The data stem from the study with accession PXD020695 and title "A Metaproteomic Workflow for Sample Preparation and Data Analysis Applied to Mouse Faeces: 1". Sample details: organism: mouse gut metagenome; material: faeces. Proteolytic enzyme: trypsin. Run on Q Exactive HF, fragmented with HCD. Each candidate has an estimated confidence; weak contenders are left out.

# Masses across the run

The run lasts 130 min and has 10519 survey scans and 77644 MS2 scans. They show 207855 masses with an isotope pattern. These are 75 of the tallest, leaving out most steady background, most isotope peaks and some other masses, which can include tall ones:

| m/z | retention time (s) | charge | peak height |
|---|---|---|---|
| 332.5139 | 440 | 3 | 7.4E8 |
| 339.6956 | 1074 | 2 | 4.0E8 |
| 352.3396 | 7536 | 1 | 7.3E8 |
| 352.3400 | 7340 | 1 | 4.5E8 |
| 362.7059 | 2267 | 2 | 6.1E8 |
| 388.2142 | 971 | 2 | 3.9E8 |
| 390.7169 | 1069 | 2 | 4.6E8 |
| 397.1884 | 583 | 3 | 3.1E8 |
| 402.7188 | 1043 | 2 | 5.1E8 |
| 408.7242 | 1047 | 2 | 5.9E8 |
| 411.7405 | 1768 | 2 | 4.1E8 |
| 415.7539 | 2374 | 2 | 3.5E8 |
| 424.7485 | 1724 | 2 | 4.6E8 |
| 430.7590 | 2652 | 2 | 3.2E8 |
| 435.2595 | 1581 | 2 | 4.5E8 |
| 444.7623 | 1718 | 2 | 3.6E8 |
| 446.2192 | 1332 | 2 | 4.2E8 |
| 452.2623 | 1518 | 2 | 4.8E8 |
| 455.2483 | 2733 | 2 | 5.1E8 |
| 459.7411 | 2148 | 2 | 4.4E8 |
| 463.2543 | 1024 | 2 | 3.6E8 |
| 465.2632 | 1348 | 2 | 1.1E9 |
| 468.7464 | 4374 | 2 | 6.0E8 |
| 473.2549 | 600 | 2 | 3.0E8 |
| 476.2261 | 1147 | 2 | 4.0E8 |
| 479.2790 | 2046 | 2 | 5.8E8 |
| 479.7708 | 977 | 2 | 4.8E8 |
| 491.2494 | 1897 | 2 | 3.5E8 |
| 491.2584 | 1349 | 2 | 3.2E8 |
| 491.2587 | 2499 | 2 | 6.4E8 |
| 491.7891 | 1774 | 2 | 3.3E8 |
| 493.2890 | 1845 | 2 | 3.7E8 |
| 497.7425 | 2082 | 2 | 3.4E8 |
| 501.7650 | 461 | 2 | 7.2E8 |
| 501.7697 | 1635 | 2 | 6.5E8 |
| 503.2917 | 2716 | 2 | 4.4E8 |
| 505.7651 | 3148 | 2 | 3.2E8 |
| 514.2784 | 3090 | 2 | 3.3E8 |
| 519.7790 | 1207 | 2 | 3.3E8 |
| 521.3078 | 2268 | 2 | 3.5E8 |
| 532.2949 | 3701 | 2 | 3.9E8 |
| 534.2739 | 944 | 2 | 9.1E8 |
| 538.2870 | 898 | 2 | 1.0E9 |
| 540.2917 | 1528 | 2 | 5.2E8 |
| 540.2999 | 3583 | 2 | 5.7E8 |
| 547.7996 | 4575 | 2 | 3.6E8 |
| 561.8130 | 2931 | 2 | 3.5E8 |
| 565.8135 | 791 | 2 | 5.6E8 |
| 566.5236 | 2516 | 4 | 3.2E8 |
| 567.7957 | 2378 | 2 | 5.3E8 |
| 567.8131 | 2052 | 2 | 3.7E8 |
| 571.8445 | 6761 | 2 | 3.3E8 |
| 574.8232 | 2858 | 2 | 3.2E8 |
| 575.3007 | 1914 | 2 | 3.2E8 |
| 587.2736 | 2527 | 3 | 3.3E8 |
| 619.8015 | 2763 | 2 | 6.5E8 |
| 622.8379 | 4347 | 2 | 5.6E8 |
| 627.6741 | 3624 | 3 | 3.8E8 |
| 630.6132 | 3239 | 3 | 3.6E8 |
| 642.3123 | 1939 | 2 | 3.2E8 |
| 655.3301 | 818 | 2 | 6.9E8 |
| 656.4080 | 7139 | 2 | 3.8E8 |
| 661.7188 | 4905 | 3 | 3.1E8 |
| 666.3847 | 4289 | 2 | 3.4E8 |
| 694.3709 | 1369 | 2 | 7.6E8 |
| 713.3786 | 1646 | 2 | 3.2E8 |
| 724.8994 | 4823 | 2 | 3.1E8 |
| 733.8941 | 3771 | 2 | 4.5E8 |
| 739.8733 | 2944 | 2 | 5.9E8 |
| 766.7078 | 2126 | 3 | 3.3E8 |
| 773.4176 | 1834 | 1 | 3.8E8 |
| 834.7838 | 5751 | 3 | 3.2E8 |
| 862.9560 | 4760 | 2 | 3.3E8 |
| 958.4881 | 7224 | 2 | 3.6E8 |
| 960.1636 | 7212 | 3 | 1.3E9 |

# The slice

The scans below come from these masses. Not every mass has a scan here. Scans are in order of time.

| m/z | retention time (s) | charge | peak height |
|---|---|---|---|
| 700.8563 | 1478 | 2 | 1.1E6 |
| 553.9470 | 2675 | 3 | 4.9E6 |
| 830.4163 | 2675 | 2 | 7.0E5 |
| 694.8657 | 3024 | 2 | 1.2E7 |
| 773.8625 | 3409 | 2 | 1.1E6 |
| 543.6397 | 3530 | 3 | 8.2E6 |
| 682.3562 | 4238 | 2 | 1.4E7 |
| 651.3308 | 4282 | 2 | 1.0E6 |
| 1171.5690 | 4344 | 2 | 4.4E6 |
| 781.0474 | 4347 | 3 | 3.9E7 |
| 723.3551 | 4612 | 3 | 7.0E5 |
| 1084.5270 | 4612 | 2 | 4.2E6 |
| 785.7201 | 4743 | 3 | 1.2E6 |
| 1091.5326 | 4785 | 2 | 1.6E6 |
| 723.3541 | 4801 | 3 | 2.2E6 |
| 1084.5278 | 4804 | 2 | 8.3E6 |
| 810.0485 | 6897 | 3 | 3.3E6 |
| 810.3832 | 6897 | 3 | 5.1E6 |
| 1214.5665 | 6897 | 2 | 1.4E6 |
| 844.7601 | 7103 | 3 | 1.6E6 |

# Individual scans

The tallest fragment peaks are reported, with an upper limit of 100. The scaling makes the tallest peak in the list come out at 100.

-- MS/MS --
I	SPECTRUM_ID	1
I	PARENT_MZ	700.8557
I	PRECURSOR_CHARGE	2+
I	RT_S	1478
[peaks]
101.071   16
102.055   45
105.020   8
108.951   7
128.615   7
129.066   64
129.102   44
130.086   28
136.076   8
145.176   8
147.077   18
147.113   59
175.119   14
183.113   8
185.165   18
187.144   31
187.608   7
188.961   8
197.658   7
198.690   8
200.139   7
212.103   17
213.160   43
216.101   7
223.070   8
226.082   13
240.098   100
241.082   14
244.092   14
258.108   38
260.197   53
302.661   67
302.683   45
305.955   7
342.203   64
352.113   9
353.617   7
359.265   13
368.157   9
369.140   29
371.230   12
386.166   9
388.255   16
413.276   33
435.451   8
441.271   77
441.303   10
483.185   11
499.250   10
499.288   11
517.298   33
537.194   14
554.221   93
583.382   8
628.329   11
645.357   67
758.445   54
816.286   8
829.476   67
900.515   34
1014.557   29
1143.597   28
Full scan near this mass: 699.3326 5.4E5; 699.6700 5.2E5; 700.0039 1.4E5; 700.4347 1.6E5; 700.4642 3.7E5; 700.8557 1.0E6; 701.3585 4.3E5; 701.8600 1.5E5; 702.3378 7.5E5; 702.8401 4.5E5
Possible sequences: {"EQENAAIQEQLK": 0.99}
What each peak is: imm. Q 101.071, a_1 102.055, y_1-H2O 129.102, y_1-NH3 130.086, y_1 147.113, internal EN-H2O 226.082, b_2-H2O 240.098, b_2-NH3 241.082, internal EN 244.092, b_2 258.108, y_2 260.197, internal QEQ-H2O 368.157, b_3-H2O 369.140, y_3-NH3 371.230, internal QEQ 386.166, y_3 388.255, b_4-H2O 483.185, internal IQEQ 499.250, y_4-H2O 499.288, y_4 517.298, b_5-H2O 554.221, y_5-NH3 628.329, y_5 645.357, y_6 758.445, y_7 829.476, y_8 900.515, y_9 1014.557, y_10 1143.597

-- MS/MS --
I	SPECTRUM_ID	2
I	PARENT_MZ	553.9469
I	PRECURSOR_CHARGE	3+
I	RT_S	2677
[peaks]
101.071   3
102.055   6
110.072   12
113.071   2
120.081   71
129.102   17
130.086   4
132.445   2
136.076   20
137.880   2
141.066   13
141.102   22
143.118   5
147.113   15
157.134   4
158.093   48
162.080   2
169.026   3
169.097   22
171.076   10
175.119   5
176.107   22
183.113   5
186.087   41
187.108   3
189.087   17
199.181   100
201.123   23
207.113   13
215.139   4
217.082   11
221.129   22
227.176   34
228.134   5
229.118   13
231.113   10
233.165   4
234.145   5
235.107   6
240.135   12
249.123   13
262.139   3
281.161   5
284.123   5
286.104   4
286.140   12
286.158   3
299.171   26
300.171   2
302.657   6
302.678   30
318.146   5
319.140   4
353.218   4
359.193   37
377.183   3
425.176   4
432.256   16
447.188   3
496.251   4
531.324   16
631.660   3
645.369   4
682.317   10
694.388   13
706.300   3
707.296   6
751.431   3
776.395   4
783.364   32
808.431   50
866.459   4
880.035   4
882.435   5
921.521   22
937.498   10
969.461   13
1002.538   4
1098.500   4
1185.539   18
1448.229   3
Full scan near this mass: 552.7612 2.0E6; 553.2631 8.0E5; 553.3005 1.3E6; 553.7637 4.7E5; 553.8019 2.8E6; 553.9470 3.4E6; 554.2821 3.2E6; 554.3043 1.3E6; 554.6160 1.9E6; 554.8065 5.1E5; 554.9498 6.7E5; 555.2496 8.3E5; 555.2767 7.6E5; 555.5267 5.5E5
Possible sequences: {"LLFTSESVTEGHPDK": 0.90, "ILFTSESVTEGHPDK": 0.10}
I/L variants: identical fragment masses.
What each peak is for the leading candidate: imm. E 102.055, imm. H 110.072, imm. F 120.081, y_1-H2O 129.102, y_1-NH3 130.086, y_1 147.113, a_2 199.181, b_2 227.176, y_2 262.139, y_3 359.193, internal TEGH 425.176, y_4 496.251, y_6 682.317, y_7 783.364, y_8 882.435, y_9 969.461, y_10 1098.500, y_11 1185.539

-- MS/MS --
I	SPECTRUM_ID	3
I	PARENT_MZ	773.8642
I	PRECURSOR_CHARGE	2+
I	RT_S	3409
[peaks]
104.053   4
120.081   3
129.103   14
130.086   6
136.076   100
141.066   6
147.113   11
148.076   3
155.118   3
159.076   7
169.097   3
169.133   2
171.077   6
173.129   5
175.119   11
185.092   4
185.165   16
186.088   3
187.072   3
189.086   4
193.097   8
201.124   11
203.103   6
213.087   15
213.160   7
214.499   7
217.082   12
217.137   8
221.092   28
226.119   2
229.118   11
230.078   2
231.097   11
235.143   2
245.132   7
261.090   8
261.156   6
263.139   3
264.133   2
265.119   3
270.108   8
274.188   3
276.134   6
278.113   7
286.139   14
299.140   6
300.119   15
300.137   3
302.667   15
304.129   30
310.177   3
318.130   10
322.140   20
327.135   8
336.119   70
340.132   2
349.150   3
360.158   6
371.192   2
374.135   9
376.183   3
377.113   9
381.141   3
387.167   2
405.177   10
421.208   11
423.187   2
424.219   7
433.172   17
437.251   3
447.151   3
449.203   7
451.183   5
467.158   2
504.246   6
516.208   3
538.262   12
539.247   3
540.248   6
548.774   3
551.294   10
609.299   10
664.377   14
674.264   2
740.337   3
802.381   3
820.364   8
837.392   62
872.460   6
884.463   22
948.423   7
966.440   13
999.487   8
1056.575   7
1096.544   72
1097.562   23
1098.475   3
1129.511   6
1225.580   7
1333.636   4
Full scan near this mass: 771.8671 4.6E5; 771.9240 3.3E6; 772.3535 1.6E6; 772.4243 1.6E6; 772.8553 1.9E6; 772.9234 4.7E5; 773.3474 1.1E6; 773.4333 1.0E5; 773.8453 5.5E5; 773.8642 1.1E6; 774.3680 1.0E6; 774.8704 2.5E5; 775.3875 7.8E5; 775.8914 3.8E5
Possible sequences: {"YGTEPDGYINYVR": 0.99}
What each peak is: imm. Y 136.076, y_1 175.119, a_2 193.097, b_2 221.092, internal PDG 270.108, y_2 274.188, b_3-H2O 304.129, b_3 322.140, internal DGY 336.119, a_4 423.187, b_4-H2O 433.172, y_3 437.251, internal DGYI 449.203, b_4 451.183, y_9 2+ 548.774, y_4 551.294, y_5 664.377, y_7 884.463, y_8 999.487, y_9 1096.544, y_10 1225.580

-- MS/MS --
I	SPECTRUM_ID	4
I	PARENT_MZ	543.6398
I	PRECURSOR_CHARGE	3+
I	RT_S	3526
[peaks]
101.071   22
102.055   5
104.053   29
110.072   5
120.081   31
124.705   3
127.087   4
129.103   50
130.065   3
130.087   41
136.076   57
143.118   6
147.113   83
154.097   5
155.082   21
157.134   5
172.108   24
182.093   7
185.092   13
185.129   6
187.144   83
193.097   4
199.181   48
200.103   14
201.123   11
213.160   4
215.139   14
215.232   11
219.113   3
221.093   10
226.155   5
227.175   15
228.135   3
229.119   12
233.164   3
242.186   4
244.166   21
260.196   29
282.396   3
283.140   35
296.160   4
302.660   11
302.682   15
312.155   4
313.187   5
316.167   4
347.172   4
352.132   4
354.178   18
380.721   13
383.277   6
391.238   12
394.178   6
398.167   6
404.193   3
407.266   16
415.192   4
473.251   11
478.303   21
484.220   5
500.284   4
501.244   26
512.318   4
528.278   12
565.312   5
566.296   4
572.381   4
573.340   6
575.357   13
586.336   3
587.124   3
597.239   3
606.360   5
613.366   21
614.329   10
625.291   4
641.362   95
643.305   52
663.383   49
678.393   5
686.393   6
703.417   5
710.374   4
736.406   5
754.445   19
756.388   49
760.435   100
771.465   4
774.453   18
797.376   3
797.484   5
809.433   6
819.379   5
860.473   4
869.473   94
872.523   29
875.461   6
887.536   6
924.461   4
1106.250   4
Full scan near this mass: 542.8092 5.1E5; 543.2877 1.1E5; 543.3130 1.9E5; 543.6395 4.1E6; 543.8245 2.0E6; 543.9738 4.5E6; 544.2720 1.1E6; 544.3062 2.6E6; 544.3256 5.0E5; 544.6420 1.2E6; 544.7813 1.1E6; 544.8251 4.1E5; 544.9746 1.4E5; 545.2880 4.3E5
Possible sequences: {"VIR[Methyl]EEIDPGQAFIK": 0.80, "VIRE[Methyl]EIDPGQAFIK": 0.05, "none of these": 0.15}
Localization is not certain.
What each peak is for the leading candidate: imm. Q 101.071, imm. E 102.055, imm. F 120.081, y_1-H2O 129.103, y_1-NH3 130.087, y_1 147.113, b_2 213.160, y_2-H2O 242.186, y_2 260.196, internal PGQ 283.140, internal QAF 347.172, internal PGQA 354.178, y_7 2+ 380.721, b_3 383.277, internal DPGQ 398.167, internal GQAF 404.193, y_3 407.266, y_4 478.303, internal PGQAF 501.244, b_4 512.318, y_5 606.360, a_5 613.366, internal PGQAFI 614.329, b_5 641.362, y_6 663.383, b_6 754.445, y_7 760.435, b_7 869.473, y_8 875.461

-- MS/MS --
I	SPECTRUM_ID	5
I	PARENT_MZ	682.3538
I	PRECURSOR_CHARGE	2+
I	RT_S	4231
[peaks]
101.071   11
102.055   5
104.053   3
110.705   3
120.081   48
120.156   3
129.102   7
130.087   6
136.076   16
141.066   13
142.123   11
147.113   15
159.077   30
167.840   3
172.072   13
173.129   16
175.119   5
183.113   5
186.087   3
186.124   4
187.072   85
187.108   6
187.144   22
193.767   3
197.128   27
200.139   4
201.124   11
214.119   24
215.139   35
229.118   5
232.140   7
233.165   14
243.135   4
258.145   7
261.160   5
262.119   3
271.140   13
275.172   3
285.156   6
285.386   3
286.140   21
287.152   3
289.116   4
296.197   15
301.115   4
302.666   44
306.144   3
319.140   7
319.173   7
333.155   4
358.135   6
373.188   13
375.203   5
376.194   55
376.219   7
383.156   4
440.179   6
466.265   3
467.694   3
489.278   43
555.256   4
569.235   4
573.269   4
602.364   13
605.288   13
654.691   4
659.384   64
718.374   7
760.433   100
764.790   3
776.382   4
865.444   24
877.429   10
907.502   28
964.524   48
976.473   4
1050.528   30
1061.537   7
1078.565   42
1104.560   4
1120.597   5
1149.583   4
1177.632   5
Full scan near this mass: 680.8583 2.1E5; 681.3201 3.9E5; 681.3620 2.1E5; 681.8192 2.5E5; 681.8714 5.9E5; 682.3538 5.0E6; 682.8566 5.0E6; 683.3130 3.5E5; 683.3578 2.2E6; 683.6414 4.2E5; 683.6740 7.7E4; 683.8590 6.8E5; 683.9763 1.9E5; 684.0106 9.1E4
Possible sequences: {"GEVNGFTGLLGSGR": 0.99}
What each peak is: imm. E 102.055, imm. F 120.081, a_2 159.077, internal NG 172.072, y_1 175.119, internal VN-CO 186.124, b_2 187.072, internal EV-CO 201.124, internal VN 214.119, internal EV 229.118, y_2 232.140, a_3 258.145, internal VNG 271.140, b_3 286.140, internal GFT 306.144, internal NGF 319.140, y_3 319.173, y_4 376.194, b_4-NH3 383.156, b_5-NH3 440.179, y_5 489.278, y_6 602.364, y_7 659.384, y_8 760.433, y_9 907.502, y_10 964.524, y_11-NH3 1061.537, y_11 1078.565, y_12 1177.632

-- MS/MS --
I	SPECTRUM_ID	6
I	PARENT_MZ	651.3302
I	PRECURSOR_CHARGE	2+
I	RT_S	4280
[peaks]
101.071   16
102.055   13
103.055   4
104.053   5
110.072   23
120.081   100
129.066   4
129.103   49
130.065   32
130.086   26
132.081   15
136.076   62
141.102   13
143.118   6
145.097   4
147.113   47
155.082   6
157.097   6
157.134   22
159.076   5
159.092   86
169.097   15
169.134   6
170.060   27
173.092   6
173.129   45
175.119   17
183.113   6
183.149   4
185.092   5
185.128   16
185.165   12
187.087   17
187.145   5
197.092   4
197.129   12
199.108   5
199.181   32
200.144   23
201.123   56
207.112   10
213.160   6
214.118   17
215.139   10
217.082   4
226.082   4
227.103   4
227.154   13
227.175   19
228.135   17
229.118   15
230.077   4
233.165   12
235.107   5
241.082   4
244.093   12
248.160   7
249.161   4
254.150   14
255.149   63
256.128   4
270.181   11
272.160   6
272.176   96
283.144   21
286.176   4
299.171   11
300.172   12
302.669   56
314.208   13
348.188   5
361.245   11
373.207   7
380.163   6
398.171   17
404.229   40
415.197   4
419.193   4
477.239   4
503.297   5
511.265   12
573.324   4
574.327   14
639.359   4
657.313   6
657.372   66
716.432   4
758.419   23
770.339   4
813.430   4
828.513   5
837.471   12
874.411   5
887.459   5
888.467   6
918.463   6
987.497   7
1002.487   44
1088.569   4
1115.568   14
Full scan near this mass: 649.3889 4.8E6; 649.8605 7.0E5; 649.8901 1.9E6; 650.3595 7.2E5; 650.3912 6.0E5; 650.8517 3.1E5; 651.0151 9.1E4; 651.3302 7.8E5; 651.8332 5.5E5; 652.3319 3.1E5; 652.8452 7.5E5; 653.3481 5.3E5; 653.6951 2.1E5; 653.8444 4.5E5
Possible sequences: {"WLDETPGVWAK": 0.99}
What each peak is: imm. E 102.055, y_1-H2O 129.103, y_1-NH3 130.086, y_1 147.113, imm. W 159.092, y_2-NH3 201.123, internal PGV 254.150, internal TPG 256.128, a_2 272.176, b_2 300.172, y_3 404.229, b_3 415.197, y_4 503.297, internal PGVWA 511.265, y_6 657.372, y_7 758.419, y_8 887.459, y_8 iso1 888.467, y_9 1002.487, y_10 1115.568

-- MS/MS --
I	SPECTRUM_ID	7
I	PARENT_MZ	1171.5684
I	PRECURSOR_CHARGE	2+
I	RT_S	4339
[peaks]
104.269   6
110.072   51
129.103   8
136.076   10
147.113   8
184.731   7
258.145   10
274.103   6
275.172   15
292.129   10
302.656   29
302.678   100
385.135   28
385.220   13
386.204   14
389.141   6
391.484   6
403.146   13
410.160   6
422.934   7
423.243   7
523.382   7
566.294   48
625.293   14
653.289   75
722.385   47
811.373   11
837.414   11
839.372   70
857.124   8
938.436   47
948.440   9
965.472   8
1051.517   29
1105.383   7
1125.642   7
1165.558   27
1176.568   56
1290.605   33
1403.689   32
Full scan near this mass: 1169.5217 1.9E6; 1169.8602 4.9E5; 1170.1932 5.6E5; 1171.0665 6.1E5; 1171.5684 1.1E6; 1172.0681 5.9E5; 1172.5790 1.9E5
Possible sequences: {"DGTEIHWIVNPNQDGVYQQK via the M+1 peak": 0.50, "DGTEIHWVINPNQDGVYQQK via the M+1 peak": 0.45}
Two adjacent residues could be the other way round.
What each peak is for the leading candidate: imm. H 110.072, y_1-H2O 129.103, imm. Y 136.076, y_1 147.113, y_2-NH3 258.145, b_3 274.103, y_2 275.172, internal YQ 292.129, b_4-H2O 385.135, y_3-H2O 385.220, y_3-NH3 386.204, b_4 403.146, y_4 566.294, a_6 625.293, b_6 653.289, y_6 722.385, a_7 811.373, y_7 837.414, b_7 839.372, y_8-NH3 948.440, y_8 965.472, b_9 1051.517, b_10 1165.558, y_10 1176.568, y_11 1290.605

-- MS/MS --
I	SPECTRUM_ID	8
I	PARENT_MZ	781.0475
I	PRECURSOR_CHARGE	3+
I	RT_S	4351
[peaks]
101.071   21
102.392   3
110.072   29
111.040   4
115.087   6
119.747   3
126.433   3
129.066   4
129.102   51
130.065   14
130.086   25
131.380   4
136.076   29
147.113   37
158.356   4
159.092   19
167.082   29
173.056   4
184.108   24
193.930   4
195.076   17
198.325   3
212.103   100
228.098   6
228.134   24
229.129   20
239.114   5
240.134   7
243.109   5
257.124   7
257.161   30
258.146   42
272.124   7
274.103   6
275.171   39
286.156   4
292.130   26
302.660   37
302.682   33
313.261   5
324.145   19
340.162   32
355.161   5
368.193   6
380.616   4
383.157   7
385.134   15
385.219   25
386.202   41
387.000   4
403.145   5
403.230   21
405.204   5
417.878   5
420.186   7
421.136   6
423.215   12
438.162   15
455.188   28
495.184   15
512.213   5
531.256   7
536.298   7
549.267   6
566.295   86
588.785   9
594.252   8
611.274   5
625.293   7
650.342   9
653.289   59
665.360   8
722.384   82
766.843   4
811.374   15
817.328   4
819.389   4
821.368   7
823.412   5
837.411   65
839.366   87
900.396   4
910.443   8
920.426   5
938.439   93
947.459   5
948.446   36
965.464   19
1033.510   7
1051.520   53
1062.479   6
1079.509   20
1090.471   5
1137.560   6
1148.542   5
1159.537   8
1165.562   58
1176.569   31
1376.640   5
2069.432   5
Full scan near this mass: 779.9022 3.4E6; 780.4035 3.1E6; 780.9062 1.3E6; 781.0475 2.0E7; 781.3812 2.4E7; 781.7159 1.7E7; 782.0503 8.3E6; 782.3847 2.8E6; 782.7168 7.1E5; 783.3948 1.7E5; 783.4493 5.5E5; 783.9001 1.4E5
Possible sequences: {"DGTEIHWIVNPNQDGVYQQK": 0.80, "DGTEIHWVINPNQDGVYQQK": 0.20}
Two adjacent residues could be the other way round.
What each peak is for the leading candidate: imm. Q 101.071, imm. H 110.072, y_1-H2O 129.102, y_1-NH3 130.086, imm. Y 136.076, y_1 147.113, imm. W 159.092, b_2 173.056, internal NP-CO 184.108, internal NP 212.103, internal QQ-CO 229.129, internal NQ 243.109, internal QQ 257.124, y_2-H2O 257.161, y_2-NH3 258.146, internal DGV 272.124, b_3 274.103, y_2 275.171, internal YQ 292.130, internal HW 324.145, internal PNQ 340.162, b_4-H2O 385.134, y_3-H2O 385.219, y_3-NH3 386.202, b_4 403.145, y_3 403.230, b_7 2+ 420.186, internal PNQD 455.188, internal PNQDG 512.213, y_9-H2O 2+ 531.256, internal HWIV 536.298, y_4-NH3 549.267, y_4 566.295, y_10 2+ 588.785, internal PNQDGV 611.274, a_6 625.293, b_6 653.289, y_5 665.360, y_6 722.384, a_7 811.374, y_7-H2O 819.389, y_7 837.411, b_7 839.366, y_8-H2O 947.459, y_8-NH3 948.446, y_8 965.464, b_9-H2O 1033.510, b_9 1051.520, y_9-NH3 1062.479, y_9 1079.509, a_10 1137.560, b_10-NH3 1148.542, y_10-NH3 1159.537, b_10 1165.562, y_10 1176.569

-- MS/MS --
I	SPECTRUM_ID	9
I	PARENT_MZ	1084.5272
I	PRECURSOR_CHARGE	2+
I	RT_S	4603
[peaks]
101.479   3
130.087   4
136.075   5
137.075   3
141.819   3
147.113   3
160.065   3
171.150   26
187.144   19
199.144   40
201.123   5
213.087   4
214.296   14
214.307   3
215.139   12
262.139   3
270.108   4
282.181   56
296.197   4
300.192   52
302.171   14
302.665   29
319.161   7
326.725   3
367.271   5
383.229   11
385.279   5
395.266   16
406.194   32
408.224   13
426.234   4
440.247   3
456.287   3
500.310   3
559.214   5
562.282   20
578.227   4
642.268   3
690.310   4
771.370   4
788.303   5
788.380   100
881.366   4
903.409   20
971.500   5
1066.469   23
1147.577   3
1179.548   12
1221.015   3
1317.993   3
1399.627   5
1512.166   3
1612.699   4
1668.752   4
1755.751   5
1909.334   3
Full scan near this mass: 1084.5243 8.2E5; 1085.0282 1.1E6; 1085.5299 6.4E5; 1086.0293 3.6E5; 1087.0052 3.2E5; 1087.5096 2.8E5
Possible sequences: {"VVTISGPDGYIYDPDGISGDK": 0.99}
What each peak is: y_1-NH3 130.087, imm. Y 136.075, y_1 147.113, a_2 171.150, internal TI-CO 187.144, b_2 199.144, internal VT 201.123, internal PD 213.087, internal TI 215.139, y_2 262.139, internal GPD 270.108, b_3-H2O 282.181, b_3 300.192, internal TIS 302.171, y_3 319.161, b_4-H2O 395.266, y_4 406.194, b_5 500.310, y_8 788.380, y_9 903.409, y_10 1066.469, y_11 1179.548, y_13 1399.627, y_16 1668.752, y_17 1755.751

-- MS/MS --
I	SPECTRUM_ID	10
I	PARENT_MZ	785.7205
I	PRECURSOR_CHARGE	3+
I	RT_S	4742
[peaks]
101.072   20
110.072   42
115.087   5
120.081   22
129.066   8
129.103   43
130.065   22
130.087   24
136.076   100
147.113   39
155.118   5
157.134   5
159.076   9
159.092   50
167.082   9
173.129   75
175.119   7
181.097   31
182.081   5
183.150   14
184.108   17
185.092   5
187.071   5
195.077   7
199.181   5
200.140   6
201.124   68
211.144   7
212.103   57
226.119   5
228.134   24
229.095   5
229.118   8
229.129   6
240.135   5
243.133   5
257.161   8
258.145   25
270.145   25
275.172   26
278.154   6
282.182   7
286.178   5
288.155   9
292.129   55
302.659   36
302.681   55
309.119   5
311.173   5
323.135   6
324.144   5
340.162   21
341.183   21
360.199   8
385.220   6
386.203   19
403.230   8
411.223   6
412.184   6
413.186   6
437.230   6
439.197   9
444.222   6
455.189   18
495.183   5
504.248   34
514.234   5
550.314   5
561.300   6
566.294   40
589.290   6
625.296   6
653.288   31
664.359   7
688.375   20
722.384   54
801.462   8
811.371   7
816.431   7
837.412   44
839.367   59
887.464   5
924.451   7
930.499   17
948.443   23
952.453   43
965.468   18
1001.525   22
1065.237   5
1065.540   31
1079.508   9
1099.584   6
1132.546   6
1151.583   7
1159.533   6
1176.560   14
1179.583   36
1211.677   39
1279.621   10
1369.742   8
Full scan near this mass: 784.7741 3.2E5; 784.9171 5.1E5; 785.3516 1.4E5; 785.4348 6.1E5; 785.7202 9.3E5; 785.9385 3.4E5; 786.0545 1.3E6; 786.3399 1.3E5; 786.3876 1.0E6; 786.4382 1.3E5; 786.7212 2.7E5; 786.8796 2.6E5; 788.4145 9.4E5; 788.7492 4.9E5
Possible sequences: unidentified

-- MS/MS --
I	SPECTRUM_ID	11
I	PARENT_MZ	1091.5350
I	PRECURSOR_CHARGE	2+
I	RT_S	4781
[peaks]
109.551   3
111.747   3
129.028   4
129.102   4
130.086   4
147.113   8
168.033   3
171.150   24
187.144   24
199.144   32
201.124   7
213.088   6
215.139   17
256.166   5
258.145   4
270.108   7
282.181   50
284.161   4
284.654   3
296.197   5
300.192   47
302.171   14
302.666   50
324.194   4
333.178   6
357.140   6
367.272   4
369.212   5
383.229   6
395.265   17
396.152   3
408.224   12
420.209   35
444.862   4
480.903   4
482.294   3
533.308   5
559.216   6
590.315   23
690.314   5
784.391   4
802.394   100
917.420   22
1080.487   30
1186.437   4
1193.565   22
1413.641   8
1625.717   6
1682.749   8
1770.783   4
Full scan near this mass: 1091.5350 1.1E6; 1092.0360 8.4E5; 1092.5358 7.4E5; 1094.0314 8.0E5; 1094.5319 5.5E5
Possible sequences: no reliable match

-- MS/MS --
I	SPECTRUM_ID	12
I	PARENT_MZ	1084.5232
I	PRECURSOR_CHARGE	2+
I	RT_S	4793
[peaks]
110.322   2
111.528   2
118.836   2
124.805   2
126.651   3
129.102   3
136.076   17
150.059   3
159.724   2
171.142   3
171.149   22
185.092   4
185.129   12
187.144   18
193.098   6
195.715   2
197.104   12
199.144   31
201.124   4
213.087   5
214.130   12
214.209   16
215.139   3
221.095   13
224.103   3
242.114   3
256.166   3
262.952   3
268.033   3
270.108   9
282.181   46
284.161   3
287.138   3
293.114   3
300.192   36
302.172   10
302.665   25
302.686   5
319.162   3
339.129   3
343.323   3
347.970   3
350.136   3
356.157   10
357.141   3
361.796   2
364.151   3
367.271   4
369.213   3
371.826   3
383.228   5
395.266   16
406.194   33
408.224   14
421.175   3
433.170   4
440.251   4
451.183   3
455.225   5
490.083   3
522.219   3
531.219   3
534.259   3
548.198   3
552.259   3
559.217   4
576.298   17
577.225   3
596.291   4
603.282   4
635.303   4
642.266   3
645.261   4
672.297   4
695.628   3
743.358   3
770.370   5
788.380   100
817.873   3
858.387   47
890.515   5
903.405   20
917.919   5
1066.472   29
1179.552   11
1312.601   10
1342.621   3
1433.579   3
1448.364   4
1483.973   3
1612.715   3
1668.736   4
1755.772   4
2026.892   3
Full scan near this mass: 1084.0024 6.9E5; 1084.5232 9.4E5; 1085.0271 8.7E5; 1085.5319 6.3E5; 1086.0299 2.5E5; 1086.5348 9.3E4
The same precursor as scan 9, but 3 min later. Recurring here: that scan's y_3, y_4, y_8, y_9, y_10, y_11, y_16 and y_17.
Possible sequences: {"VVTISGPDGYIYDPDGISGDK": 0.99}
What each peak is: y_1-H2O 129.102, imm. Y 136.076, a_2 171.149, internal PD-CO 185.092, internal TI-CO 187.144, b_2 199.144, internal VT 201.124, internal PD 213.087, internal TI 215.139, internal SGP-H2O 224.103, internal SGP 242.114, internal GPD 270.108, b_3-H2O 282.181, internal TIS-H2O 284.161, b_3 300.192, internal TIS 302.172, y_3 319.162, internal SGPD 357.141, b_4-H2O 395.266, y_4 406.194, internal PDGY 433.170, y_6 576.298, y_8-H2O 770.370, y_8 788.380, y_9 903.405, y_10 1066.472, y_11 1179.552, y_12 1342.621, y_16 1668.736, y_17 1755.772

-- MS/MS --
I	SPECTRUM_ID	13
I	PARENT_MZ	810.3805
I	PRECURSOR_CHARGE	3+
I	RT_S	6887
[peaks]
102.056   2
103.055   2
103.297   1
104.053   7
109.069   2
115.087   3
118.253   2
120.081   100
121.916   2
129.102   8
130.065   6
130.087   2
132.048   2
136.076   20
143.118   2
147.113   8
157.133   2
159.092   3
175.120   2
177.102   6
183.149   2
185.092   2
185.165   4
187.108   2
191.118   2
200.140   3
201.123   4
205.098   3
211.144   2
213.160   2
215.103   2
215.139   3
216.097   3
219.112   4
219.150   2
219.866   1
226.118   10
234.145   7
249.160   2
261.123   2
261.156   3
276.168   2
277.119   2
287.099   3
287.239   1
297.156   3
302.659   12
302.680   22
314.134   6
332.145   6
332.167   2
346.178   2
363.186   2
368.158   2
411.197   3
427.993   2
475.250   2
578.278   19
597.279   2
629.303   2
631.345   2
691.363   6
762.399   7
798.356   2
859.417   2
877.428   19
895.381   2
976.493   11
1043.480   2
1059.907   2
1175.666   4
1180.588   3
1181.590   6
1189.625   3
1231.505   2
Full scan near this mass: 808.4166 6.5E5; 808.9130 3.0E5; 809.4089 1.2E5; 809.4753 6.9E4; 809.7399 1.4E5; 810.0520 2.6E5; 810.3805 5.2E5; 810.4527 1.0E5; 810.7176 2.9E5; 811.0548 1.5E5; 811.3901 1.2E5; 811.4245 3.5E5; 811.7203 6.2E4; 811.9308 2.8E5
Possible sequences: {"FAPQANWGNDFGFVDAISQESK via the M+1 peak": 0.90, "FAPQANWGN[Deamidated]DFGFVDAISQESK": 0.05}
The extra dalton could be deamidation or an isotope peak.
What each peak is for the leading candidate: imm. E 102.056, imm. F 120.081, y_1-H2O 129.102, y_1-NH3 130.087, y_1 147.113, imm. W 159.092, internal FG-CO 177.102, internal VD-CO 187.108, a_2 191.118, internal IS 201.123, internal FG 205.098, internal VD 215.103, internal SQ 216.097, b_2 219.112, internal PQ 226.118, y_2 234.145, internal GND 287.099, internal APQ 297.156, y_3 363.186, internal PQAN 411.197, y_5 578.278, internal PQANW 597.279, b_6 629.303, y_6 691.363, y_7 762.399, b_7-NH3 798.356, y_8-H2O 859.417, y_8 877.428, y_9 976.493, y_11 1180.588, y_11 iso1 1181.590, b_11-NH3 1231.505

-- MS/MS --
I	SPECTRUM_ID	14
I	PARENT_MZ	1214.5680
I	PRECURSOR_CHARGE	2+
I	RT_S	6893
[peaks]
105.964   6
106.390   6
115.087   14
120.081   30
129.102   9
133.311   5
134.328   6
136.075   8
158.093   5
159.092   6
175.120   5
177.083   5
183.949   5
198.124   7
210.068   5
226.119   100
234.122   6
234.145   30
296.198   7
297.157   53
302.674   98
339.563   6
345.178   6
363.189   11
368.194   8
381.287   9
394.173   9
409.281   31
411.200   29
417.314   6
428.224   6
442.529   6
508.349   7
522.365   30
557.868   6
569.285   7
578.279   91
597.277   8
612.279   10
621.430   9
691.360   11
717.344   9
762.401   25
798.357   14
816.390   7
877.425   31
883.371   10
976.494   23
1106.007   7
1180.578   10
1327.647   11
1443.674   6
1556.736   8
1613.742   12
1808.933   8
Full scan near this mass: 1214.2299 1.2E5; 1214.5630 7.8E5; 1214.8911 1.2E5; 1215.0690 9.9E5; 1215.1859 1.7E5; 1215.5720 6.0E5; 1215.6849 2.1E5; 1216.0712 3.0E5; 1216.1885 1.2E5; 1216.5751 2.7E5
Possible sequences: {"FAPQANWGNDFGFVDAISQESK": 0.99}
What each peak is: imm. F 120.081, y_1-H2O 129.102, imm. W 159.092, y_2 234.145, internal APQ 297.157, y_3-H2O 345.178, y_3 363.189, internal APQA 368.194, internal PQAN 411.200, y_5 578.279, internal PQANW 597.277, b_6-NH3 612.279, y_6 691.360, y_7 762.401, b_7-NH3 798.357, y_8 877.425, y_9 976.494, y_11 1180.578, y_12 1327.647, y_14 1556.736, y_15 1613.742

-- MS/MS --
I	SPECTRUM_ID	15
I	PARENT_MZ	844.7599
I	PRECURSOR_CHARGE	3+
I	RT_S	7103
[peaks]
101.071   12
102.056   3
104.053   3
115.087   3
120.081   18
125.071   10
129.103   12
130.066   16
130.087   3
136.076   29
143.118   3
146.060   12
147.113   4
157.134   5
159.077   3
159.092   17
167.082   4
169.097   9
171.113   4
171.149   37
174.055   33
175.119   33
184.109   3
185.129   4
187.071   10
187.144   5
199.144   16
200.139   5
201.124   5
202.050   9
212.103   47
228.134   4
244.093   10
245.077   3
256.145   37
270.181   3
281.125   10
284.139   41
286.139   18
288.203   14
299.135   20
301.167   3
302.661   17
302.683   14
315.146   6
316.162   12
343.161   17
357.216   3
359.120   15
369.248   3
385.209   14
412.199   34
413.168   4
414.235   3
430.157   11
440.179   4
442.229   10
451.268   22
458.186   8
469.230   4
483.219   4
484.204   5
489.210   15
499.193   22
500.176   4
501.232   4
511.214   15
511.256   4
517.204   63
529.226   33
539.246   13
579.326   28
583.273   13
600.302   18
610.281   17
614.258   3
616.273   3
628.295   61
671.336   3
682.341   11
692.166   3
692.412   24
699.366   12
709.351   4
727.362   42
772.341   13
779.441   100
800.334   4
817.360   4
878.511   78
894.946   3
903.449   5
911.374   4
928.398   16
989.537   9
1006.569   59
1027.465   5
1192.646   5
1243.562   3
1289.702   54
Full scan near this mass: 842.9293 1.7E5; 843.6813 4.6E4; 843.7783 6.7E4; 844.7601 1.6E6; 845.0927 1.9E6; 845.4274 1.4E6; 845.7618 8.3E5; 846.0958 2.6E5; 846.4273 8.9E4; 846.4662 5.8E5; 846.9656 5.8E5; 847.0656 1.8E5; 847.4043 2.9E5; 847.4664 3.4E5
Possible sequences: unidentified

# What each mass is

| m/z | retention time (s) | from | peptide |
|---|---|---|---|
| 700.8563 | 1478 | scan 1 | EQENAAIQEQLK |
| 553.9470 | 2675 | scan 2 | LLFTSESVTEGHPDK |
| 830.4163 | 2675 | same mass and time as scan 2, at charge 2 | LLFTSESVTEGHPDK |
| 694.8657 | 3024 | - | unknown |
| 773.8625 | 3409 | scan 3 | YGTEPDGYINYVR |
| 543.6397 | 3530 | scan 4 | VIR[Methyl]EEIDPGQAFIK (site uncertain) |
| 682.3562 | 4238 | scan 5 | GEVNGFTGLLGSGR |
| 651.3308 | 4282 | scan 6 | WLDETPGVWAK |
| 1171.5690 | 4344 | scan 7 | DGTEIHWIVNPNQDGVYQQK via the M+1 peak (uncertain) |
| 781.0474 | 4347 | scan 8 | DGTEIHWIVNPNQDGVYQQK (uncertain) |
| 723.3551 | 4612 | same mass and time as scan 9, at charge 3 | VVTISGPDGYIYDPDGISGDK |
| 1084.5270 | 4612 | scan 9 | VVTISGPDGYIYDPDGISGDK |
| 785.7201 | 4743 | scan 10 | unknown |
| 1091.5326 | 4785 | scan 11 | unknown |
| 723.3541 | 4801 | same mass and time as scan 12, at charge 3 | VVTISGPDGYIYDPDGISGDK |
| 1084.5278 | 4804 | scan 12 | VVTISGPDGYIYDPDGISGDK |
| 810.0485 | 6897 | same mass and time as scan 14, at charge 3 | FAPQANWGNDFGFVDAISQESK |
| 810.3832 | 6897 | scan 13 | FAPQANWGNDFGFVDAISQESK via the M+1 peak |
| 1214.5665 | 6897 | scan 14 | FAPQANWGNDFGFVDAISQESK |
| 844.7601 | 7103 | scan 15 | unknown |